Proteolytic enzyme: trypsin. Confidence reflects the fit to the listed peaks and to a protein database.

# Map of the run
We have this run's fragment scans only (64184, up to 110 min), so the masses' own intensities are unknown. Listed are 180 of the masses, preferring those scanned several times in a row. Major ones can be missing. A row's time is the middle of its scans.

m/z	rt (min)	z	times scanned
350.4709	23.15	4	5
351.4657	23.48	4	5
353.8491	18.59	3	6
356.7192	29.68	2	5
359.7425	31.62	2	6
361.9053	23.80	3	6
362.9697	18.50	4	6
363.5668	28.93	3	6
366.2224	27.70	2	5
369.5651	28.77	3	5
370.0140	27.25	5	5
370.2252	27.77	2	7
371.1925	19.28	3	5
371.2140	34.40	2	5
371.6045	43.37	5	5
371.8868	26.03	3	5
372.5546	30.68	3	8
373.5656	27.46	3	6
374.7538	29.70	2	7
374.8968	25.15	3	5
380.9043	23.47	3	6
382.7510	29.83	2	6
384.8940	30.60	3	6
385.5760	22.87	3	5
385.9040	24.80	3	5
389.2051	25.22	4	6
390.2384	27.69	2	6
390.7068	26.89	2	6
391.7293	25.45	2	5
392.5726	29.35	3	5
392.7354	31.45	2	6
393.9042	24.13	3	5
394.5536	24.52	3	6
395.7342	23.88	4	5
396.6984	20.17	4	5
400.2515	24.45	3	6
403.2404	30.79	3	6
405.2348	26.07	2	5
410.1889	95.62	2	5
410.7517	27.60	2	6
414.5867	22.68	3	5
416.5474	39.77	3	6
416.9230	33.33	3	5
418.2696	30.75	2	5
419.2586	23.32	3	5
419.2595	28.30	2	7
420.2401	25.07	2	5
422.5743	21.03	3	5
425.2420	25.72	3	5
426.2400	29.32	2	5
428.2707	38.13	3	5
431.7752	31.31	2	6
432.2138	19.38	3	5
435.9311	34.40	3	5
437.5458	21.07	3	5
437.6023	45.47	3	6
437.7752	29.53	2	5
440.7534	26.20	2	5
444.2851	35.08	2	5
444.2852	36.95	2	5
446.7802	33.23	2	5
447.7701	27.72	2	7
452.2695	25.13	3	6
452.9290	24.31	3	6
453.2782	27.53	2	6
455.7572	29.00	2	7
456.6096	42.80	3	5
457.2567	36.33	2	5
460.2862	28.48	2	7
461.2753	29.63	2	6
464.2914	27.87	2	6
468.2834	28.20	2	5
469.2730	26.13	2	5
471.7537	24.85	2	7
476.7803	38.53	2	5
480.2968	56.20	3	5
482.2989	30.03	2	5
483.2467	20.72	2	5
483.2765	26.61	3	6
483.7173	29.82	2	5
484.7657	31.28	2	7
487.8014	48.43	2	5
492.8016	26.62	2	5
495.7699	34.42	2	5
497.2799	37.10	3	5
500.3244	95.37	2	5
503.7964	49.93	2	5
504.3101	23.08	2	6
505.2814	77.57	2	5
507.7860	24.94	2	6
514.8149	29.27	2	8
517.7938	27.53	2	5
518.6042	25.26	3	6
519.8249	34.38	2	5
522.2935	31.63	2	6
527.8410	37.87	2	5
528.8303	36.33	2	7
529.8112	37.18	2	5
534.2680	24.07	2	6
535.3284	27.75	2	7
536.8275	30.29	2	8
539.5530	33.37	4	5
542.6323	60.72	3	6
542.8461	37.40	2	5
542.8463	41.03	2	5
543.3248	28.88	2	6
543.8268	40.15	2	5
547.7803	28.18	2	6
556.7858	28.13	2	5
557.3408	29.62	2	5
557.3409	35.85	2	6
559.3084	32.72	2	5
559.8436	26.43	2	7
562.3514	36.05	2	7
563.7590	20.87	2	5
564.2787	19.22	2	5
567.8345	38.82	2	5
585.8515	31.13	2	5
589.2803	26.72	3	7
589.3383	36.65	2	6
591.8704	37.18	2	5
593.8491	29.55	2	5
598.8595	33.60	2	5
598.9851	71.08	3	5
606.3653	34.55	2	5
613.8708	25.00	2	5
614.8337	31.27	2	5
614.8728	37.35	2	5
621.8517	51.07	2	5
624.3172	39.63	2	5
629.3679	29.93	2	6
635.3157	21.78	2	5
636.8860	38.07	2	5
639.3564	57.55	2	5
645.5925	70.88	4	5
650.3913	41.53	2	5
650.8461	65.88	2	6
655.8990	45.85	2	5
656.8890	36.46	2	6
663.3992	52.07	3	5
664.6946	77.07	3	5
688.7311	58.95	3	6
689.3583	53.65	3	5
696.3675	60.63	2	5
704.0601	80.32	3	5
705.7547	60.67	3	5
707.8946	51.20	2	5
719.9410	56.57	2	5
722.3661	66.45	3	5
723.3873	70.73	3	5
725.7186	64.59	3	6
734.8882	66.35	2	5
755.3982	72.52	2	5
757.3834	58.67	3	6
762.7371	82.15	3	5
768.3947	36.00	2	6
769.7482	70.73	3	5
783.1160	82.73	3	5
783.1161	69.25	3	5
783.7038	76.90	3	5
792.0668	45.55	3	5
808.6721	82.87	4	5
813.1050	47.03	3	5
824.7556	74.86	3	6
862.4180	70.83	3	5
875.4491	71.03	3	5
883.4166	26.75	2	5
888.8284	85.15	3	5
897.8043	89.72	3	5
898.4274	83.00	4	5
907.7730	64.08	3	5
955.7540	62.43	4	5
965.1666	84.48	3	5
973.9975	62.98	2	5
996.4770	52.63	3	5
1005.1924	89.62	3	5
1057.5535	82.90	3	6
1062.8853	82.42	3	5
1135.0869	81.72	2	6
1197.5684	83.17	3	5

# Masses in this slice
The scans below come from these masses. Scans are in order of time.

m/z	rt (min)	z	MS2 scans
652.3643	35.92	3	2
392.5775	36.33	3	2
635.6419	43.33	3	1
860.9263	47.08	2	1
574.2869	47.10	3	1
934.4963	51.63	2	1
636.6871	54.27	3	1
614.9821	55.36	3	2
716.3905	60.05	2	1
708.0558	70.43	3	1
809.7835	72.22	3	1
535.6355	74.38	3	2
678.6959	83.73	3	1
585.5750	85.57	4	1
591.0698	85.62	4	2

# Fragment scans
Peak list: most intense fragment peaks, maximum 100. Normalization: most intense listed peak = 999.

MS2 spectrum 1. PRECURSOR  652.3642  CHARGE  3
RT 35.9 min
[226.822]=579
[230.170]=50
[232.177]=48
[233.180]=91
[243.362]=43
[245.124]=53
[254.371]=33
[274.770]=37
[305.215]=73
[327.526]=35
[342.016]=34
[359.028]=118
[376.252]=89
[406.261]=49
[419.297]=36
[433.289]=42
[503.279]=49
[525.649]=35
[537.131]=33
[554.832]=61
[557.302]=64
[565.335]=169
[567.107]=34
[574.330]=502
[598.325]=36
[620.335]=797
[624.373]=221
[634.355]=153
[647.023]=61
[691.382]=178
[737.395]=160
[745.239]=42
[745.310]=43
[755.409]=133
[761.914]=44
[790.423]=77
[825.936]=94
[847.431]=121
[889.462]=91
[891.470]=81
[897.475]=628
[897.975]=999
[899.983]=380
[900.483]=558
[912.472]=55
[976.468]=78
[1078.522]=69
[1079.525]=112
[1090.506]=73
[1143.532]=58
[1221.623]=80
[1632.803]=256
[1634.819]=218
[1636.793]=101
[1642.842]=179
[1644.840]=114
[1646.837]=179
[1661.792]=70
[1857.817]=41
Best candidate: [TMTpro]-AGK[TMTpro]NETGDQLASR [99%]
What each peak is:
574.330 y5+
847.431 y8+
976.468 y9+
1090.506 y10+
761.914 y11++
790.423 y12++
376.252 b1+
433.289 b3++
554.832 b5++
691.382 b8++
755.409 b9++
245.124 y2-NH3+
557.302 y5-NH3+
305.215 intact tag

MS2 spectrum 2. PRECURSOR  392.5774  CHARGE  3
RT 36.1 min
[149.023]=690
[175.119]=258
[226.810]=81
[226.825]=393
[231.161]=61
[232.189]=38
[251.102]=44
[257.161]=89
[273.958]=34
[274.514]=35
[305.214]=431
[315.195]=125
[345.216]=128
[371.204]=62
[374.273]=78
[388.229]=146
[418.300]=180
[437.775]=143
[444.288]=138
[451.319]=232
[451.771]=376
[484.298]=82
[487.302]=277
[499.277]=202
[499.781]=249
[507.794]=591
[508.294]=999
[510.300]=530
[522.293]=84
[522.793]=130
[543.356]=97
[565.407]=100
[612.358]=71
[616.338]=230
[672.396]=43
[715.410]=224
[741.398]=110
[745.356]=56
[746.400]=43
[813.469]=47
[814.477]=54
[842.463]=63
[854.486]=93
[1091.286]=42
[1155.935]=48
Best candidate: [TMTpro]-RVEVNVR [99%]
What each peak is:
175.119 y1+
388.229 y3+
487.302 y4+
616.338 y5+
715.410 y6+
231.161 b1++
345.216 b3++
451.771 b5++
257.161 y2-NH3+
371.204 y3-NH3+
543.356 b2-NH3+
672.396 b3-NH3+
305.214 intact tag

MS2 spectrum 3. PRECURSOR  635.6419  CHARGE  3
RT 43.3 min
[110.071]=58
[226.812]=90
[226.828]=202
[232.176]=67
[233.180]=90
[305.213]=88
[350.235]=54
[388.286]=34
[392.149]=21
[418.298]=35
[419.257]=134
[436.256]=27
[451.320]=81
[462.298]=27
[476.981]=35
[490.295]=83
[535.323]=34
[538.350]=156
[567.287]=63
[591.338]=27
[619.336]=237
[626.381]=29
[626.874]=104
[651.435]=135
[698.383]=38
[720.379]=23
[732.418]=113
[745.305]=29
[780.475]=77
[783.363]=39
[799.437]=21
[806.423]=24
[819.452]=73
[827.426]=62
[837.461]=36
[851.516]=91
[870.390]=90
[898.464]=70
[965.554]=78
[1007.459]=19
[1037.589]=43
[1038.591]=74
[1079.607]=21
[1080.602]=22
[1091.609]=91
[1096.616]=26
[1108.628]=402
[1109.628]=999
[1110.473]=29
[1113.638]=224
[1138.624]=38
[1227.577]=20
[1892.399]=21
Best candidate: [TMTpro]-MVYEAHSTDYQTR [90%]
What each peak is:
567.287 y4+
783.363 y6+
870.390 y7+
1007.459 y8+
436.256 b1+
535.323 b2+
698.383 b3+
827.426 b4+
898.464 b5+
799.437 a4+
110.071 H immonium
305.213 intact tag

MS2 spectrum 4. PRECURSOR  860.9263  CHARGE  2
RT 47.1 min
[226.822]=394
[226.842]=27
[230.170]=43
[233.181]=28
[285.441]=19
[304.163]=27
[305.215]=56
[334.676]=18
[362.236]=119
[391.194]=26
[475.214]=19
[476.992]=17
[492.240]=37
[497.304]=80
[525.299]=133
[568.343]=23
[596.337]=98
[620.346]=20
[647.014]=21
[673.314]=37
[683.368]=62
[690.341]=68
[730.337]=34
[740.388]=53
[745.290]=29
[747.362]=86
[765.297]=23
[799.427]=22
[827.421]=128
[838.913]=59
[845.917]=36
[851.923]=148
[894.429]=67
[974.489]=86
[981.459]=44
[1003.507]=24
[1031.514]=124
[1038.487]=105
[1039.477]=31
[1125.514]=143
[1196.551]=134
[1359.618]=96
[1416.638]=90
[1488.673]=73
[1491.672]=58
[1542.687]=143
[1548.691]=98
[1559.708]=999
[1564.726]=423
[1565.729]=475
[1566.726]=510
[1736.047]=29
Best candidate: [TMTpro]-GYASGSFGPTTSER [99%]
What each peak is:
304.163 y2+
391.194 y3+
492.240 y4+
690.341 y6+
747.362 y7+
894.429 y8+
981.459 y9+
1038.487 y10+
1125.514 y11+
1196.551 y12+
1359.618 y13+
362.236 b1+
525.299 b2+
596.337 b3+
683.368 b4+
740.388 b5+
827.421 b6+
974.489 b7+
1031.514 b8+
475.214 y4-NH3+
673.314 y6-NH3+
730.337 y7-NH3+
497.304 a2+
568.343 a3+
799.427 a6+
851.923 p-H2O++
305.215 intact tag

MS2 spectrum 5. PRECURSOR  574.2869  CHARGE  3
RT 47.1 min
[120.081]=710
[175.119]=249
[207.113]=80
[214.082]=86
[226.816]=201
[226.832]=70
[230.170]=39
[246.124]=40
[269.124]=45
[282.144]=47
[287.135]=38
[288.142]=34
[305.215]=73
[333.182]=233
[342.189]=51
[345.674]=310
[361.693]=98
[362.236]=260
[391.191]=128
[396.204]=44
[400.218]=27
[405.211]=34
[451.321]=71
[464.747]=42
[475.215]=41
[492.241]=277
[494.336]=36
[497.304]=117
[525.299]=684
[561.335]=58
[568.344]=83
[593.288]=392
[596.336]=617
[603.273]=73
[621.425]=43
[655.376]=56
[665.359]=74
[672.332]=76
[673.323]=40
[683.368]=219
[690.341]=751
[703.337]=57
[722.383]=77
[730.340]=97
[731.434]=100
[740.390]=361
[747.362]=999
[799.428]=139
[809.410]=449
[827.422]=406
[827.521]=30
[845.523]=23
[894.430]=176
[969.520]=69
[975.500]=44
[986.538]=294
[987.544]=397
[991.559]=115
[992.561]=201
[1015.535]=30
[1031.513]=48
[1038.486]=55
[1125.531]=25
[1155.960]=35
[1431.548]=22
The same neutral mass as scan 4, at another charge and at about the same time. The peaks in common include scan 4's b6+, b8+, y3+, y4+, y6+, y7+, y8+ and y10+.
Best candidate: [TMTpro]-GYASGSFGPTTSER [99%]
What each peak is:
175.119 y1+
391.191 y3+
492.241 y4+
593.288 y5+
690.341 y6+
345.674 y6++
747.362 y7+
894.430 y8+
1038.486 y10+
362.236 b1+
525.299 b2+
596.336 b3+
683.368 b4+
740.390 b5+
827.422 b6+
1031.513 b8+
287.135 y2-NH3+
475.215 y4-NH3+
288.142 y5-H2O++
672.332 y6-H2O+
730.340 y7-NH3+
665.359 b4-H2O+
722.383 b5-H2O+
809.410 b6-H2O+
497.304 a2+
568.344 a3+
655.376 a4+
799.428 a6+
120.081 F immonium
305.215 intact tag

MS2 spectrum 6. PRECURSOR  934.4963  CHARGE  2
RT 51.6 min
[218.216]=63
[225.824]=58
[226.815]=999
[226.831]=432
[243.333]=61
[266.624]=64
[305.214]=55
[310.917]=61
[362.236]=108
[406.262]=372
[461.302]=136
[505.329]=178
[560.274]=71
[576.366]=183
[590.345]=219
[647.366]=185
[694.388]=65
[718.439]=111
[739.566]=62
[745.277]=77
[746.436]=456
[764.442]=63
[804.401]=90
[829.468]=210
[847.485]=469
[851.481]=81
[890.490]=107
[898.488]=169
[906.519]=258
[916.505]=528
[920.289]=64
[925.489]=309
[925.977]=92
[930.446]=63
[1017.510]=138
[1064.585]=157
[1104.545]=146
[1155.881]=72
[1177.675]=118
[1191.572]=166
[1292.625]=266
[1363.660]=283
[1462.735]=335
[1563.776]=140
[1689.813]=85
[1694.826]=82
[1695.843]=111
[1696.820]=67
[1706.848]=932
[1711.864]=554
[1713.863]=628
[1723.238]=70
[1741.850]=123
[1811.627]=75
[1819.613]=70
Best candidate: [TMTpro]-TVATSSGGVLMQQER [99%]
What each peak is:
560.274 y4+
804.401 y6+
1017.510 y9+
1104.545 y10+
1191.572 y11+
1292.625 y12+
1363.660 y13+
1462.735 y14+
406.262 b1+
505.329 b2+
576.366 b3+
764.442 b5+
851.481 b6+
1064.585 b9+
1177.675 b10+
746.436 b5-H2O+
890.490 b7-H2O+
925.489 p-H2O++
925.977 p-NH3++
305.214 intact tag

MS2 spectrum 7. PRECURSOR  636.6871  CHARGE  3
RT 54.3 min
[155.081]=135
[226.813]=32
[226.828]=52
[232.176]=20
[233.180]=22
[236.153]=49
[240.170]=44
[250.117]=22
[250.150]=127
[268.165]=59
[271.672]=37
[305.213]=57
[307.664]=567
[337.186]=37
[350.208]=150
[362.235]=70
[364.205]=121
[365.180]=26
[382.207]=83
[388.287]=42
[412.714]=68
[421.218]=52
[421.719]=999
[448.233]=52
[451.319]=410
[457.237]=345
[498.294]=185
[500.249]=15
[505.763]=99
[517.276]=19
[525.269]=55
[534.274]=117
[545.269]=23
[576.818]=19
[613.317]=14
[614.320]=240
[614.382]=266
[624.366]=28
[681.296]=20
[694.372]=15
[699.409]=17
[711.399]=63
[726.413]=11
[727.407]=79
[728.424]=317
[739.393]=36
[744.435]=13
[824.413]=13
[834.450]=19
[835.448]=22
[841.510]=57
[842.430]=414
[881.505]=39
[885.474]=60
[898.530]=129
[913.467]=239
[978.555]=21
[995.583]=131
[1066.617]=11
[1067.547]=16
Best candidate: [TMTpro]-GHDIDAPGLNYK[TMTpro] [99%]
What each peak is:
451.319 y1+
614.382 y2+
728.424 y3+
841.510 y4+
898.530 y5+
995.583 y6+
498.294 y6++
1066.617 y7+
362.235 b1+
250.150 b2++
614.320 b3+
307.664 b3++
727.407 b4+
364.205 b4++
842.430 b5+
421.719 b5++
913.467 b6+
457.237 b6++
505.763 b7++
1067.547 b8+
534.274 b8++
711.399 y3-NH3+
881.505 y5-NH3+
978.555 y6-NH3+
824.413 b5-H2O+
412.714 b5-H2O++
448.233 b6-H2O++
525.269 b8-H2O++
699.409 a4+
885.474 a6+
155.081 int. PG
268.165 int. PGL
382.207 int. PGLN
545.269 int. PGLNY
305.213 intact tag

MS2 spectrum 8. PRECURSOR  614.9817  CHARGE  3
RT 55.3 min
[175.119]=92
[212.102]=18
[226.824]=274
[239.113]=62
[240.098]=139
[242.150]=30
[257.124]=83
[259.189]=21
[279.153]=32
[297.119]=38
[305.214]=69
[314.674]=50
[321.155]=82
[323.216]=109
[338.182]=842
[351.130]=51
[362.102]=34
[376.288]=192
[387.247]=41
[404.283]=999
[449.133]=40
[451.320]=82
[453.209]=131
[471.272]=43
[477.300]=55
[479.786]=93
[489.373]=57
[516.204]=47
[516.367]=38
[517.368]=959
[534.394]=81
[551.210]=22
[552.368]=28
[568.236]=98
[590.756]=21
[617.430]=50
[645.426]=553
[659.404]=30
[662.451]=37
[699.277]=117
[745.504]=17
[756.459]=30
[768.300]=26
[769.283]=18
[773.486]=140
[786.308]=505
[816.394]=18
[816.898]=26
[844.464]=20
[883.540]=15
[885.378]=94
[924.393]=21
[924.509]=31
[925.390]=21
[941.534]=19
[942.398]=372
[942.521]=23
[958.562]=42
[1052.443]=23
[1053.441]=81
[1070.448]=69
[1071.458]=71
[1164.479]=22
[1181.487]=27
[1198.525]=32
Best candidate: [TMTpro]-VIQQQGVSMDDYR [99%]
What each peak is:
175.119 y1+
338.182 y2+
453.209 y3+
568.236 y4+
699.277 y5+
786.308 y6+
885.378 y7+
942.398 y8+
1070.448 y9+
1198.525 y10+
404.283 b1+
517.368 b2+
645.426 b3+
773.486 b4+
958.562 b6+
321.155 y2-NH3+
551.210 y4-NH3+
768.300 y6-H2O+
769.283 y6-NH3+
924.393 y8-H2O+
1052.443 y9-H2O+
1053.441 y9-NH3+
1181.487 y10-NH3+
590.756 y10-H2O++
756.459 b4-NH3+
883.540 b5-H2O+
941.534 b6-NH3+
376.288 a1+
489.373 a2+
617.430 a3+
242.150 int. IQ
257.124 int. QQ
362.102 int. MDD
449.133 int. SMDD
305.214 intact tag
925.390 y8-H2O+ M+1
1071.458 y9+ M+1

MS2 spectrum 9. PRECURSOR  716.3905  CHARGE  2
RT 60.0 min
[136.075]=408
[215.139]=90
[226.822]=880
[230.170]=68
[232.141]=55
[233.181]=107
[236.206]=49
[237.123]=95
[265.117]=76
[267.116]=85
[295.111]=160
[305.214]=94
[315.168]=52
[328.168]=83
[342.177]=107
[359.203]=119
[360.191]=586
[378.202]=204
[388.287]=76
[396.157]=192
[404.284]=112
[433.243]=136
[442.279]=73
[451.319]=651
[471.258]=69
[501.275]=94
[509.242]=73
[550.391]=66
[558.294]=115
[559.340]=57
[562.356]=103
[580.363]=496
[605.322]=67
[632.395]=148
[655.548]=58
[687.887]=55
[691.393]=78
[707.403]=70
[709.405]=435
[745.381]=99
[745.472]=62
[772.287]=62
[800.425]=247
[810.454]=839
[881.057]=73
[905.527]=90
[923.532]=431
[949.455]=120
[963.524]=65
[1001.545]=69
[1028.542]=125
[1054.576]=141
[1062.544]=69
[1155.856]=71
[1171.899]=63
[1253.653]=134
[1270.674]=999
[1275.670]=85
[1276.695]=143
Best candidate: LTYMLTEEK[TMTpro] [95%]; alternatively LTYMITEEK[TMTpro] [5%]
These differ only by I and L, which have the same mass.
What each peak is for the first candidate:
451.319 y1+
580.363 y2+
709.405 y3+
810.454 y4+
923.532 y5+
1054.576 y6+
215.139 b2+
378.202 b3+
509.242 b4+
562.356 y2-H2O+
691.393 y3-H2O+
905.527 y5-H2O+
360.191 b3-H2O+
237.123 int. TY-CO
265.117 int. TY
267.116 int. YM-CO
295.111 int. YM
396.157 int. TYM
136.075 Y immonium
305.214 intact tag

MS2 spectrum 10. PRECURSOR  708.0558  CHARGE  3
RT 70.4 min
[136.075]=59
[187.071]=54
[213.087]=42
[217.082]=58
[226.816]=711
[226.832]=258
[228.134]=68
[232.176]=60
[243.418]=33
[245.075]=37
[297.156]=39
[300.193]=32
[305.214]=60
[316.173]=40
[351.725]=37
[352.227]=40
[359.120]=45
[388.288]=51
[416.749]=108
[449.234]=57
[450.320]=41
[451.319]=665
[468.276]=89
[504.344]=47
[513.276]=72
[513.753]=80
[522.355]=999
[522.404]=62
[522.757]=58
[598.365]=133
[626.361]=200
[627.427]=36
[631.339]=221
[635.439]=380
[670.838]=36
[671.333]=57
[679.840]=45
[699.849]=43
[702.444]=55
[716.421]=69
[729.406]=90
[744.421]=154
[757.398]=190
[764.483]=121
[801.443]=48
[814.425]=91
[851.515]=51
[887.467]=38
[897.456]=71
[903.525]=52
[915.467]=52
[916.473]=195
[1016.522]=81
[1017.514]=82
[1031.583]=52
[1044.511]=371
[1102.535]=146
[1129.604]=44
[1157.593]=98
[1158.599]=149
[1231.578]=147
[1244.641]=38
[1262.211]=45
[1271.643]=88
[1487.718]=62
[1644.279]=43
Best candidate: RGELGIMGTELNSELAK[TMTpro] [99%]
What each peak is:
451.319 y1+
522.355 y2+
635.439 y3+
764.483 y4+
851.515 y5+
513.276 b5+
626.361 b6+
757.398 b7+
814.425 b8+
915.467 b9+
1044.511 b10+
522.757 b10++
1157.593 b11+
1271.643 b12+
679.840 b13++
1487.718 b14+
504.344 y2-H2O+
897.456 b9-H2O+
449.234 b9-H2O++
513.753 b10-H2O++
670.838 b13-H2O++
671.333 b13-NH3++
598.365 a6+
729.406 a7+
1016.522 a10+
1129.604 a11+
187.071 int. GE
217.082 int. SE
228.134 int. LN
305.214 intact tag

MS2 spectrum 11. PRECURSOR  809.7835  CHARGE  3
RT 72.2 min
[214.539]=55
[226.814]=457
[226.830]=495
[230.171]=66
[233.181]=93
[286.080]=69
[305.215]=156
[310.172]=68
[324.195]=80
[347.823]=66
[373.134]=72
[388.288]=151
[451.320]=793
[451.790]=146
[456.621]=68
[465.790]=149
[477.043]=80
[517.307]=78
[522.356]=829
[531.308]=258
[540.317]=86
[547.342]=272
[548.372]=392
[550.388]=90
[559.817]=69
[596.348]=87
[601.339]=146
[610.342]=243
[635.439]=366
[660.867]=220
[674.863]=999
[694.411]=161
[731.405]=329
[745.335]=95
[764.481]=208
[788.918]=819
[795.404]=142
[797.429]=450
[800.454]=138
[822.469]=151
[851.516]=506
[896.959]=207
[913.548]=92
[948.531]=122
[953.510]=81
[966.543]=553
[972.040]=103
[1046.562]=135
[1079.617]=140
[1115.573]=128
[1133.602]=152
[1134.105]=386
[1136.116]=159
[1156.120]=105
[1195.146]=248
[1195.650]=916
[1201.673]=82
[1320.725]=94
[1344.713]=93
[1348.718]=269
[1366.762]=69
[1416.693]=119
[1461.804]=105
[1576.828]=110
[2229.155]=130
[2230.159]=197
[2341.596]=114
Compared with scan 10, this peptide measures about 305.18 Da heavier. Shared peaks include that scan's y1+, y2+, y3+, y4+ and y5+. Shifted by that mass: scan 10's b12+ to 1576.828.
Best candidate: [TMTpro]-RGELGIMGTELN[Deamidated]SELAK[TMTpro] [99%]
What each peak is:
451.320 y1+
522.356 y2+
635.439 y3+
764.481 y4+
851.516 y5+
966.543 y6+
1079.617 y7+
540.317 y7++
324.195 b3++
465.790 b6++
531.308 b7++
559.817 b8++
610.342 b9++
1348.718 b10+
674.863 b10++
1461.804 b11+
731.405 b11++
1576.828 b12+
788.918 b12++
896.959 b14++
948.531 y6-H2O+
797.429 y12-NH3++
800.454 b5-NH3+
913.548 b6-NH3+
1201.673 b9-H2O+
601.339 b9-H2O++
1320.725 a10+
305.215 intact tag

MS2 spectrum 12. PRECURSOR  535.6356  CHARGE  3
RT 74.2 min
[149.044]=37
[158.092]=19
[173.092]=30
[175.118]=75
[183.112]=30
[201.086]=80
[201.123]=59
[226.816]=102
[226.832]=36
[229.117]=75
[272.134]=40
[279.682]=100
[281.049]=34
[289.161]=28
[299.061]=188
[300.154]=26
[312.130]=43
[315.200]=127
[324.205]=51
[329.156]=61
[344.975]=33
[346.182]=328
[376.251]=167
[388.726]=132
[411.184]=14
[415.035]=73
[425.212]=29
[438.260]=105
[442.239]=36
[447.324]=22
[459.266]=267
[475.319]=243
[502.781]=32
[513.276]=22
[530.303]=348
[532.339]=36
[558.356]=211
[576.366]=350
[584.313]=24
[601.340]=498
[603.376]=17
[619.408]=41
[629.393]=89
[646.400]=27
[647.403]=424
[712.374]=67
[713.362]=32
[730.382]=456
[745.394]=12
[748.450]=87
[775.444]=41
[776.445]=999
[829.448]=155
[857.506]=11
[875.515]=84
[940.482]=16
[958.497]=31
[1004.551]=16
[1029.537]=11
Best candidate: [TMTpro]-AVTAEVEAALGNR [99%]
What each peak is:
175.118 y1+
289.161 y2+
346.182 y3+
459.266 y4+
530.303 y5+
601.340 y6+
730.382 y7+
829.448 y8+
958.497 y9+
1029.537 y10+
376.251 b1+
475.319 b2+
576.366 b3+
647.403 b4+
776.445 b5+
875.515 b6+
1004.551 b7+
158.092 y1-NH3+
272.134 y2-NH3+
329.156 y3-NH3+
442.239 y4-NH3+
513.276 y5-NH3+
584.313 y6-NH3+
712.374 y7-H2O+
713.362 y7-NH3+
940.482 y9-H2O+
558.356 b3-H2O+
629.393 b4-H2O+
857.506 b6-H2O+
447.324 a2+
619.408 a4+
748.450 a5+
173.092 int. TA
183.112 int. VT-H2O
201.086 int. AE
201.123 int. VT
229.117 int. EV
300.154 int. AEV

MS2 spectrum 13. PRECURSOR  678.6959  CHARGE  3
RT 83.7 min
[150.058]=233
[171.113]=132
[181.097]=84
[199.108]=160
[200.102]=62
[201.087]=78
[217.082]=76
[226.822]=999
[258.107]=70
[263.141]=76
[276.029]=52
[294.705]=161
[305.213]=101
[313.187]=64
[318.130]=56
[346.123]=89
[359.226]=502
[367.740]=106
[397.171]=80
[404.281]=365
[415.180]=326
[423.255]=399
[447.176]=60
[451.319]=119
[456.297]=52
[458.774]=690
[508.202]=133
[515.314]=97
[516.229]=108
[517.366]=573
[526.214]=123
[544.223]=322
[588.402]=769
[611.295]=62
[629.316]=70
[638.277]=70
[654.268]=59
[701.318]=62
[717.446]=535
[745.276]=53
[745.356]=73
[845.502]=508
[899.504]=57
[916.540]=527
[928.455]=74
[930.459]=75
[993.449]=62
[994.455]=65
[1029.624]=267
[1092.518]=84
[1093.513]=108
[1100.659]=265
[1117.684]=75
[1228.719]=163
Best candidate: [TMTpro]-VLAEQALAQPTTDELM [99%]
What each peak is:
150.058 y1+
263.141 y2+
404.281 b1+
517.366 b2+
588.402 b3+
717.446 b4+
845.502 b5+
916.540 b6+
1029.624 b7+
1100.659 b8+
1228.719 b9+
171.113 int. PT-CO
181.097 int. PT-H2O
199.108 int. PT
200.102 int. QA
201.087 int. AE
217.082 int. TD
258.107 int. EQ
313.187 int. QAL
318.130 int. TTD
346.123 int. TDE
415.180 int. PTTD
544.223 int. PTTDE
305.213 intact tag

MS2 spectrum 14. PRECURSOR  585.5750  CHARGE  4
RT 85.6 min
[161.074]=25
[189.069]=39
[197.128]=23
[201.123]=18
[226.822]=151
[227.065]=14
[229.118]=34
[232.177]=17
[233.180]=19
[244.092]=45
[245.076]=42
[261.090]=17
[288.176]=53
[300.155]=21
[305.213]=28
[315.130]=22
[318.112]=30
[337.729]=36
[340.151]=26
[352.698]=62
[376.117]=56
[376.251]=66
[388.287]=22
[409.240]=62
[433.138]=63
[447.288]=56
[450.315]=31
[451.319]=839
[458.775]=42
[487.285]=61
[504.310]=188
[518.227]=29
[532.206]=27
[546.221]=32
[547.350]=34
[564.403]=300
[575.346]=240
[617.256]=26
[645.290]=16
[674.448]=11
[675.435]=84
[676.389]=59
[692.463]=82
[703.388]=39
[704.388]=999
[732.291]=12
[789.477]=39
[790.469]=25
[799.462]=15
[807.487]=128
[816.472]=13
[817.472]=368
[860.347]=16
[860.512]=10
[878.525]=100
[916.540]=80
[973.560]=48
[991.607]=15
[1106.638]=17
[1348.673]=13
Best candidate: [TMTpro]-AAGAELVGMEDLADQIK[TMTpro] [99%]
What each peak is:
451.319 y1+
564.403 y2+
692.463 y3+
807.487 y4+
878.525 y5+
991.607 y6+
1106.638 y7+
376.251 b1+
447.288 b2+
504.310 b3+
575.346 b4+
704.388 b5+
817.472 b6+
916.540 b7+
973.560 b8+
1348.673 b11+
674.448 y3-H2O+
675.435 y3-NH3+
789.477 y4-H2O+
790.469 y4-NH3+
860.512 y5-H2O+
799.462 b6-H2O+
547.350 a4+
676.389 a5+
161.074 int. GM-CO
189.069 int. GM
201.123 int. DL-CO
227.065 int. ED-H2O
229.118 int. DL
244.092 int. DQ
245.076 int. ED
261.090 int. ME
300.155 int. DLA
315.130 int. ADQ
318.112 int. GME
376.117 int. MED
433.138 int. GMED
305.213 intact tag

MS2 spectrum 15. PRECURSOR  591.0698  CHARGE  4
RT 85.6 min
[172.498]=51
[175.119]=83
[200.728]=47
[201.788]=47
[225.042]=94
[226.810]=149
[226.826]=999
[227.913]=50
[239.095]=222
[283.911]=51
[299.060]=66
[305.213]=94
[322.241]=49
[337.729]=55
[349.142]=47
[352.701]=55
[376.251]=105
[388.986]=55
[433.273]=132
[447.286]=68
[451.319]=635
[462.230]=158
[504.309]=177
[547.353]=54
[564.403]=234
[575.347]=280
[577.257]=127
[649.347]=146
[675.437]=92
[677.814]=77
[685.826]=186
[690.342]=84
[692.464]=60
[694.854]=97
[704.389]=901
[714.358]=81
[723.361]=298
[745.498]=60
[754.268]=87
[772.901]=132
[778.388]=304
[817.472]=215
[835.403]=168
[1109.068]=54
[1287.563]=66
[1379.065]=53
Compared with scan 14, this peptide measures about 21.98 Da heavier. Recurring here: scan 14's b2+, b3+, b4+, b5+, b6+, y1+, y2+ and y3+.
Best candidate: [TMTpro]-AAGAELVGMEDLADQIK[TMTpro] with a sodium ion in place of a proton (+21.982 Da) (unlocalised) [90%]
What each peak is:
451.319 y1+
564.403 y2+
692.464 y3+
694.854 y9++
723.361 y10++
772.901 y11++
376.251 b1+
447.286 b2+
504.309 b3+
575.347 b4+
704.389 b5+
817.472 b6+
675.437 y3-NH3+
714.358 y10-H2O++
547.353 a4+
305.213 intact tag

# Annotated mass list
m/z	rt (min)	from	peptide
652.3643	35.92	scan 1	[TMTpro]-AGK[TMTpro]NETGDQLASR
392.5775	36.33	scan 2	[TMTpro]-RVEVNVR
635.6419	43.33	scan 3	[TMTpro]-MVYEAHSTDYQTR
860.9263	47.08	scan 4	[TMTpro]-GYASGSFGPTTSER
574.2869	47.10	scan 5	[TMTpro]-GYASGSFGPTTSER
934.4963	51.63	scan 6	[TMTpro]-TVATSSGGVLMQQER
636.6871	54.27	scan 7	[TMTpro]-GHDIDAPGLNYK[TMTpro]
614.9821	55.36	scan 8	[TMTpro]-VIQQQGVSMDDYR
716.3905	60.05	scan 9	LTYMLTEEK[TMTpro]
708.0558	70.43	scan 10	RGELGIMGTELNSELAK[TMTpro]
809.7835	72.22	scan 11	[TMTpro]-RGELGIMGTELN[Deamidated]SELAK[TMTpro]
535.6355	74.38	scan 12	[TMTpro]-AVTAEVEAALGNR
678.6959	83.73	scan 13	[TMTpro]-VLAEQALAQPTTDELM
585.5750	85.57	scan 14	[TMTpro]-AAGAELVGMEDLADQIK[TMTpro]
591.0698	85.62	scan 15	[TMTpro]-AAGAELVGMEDLADQIK[TMTpro] and a sodium ion in place of a proton (+21.982 Da), position not fixed by the fragments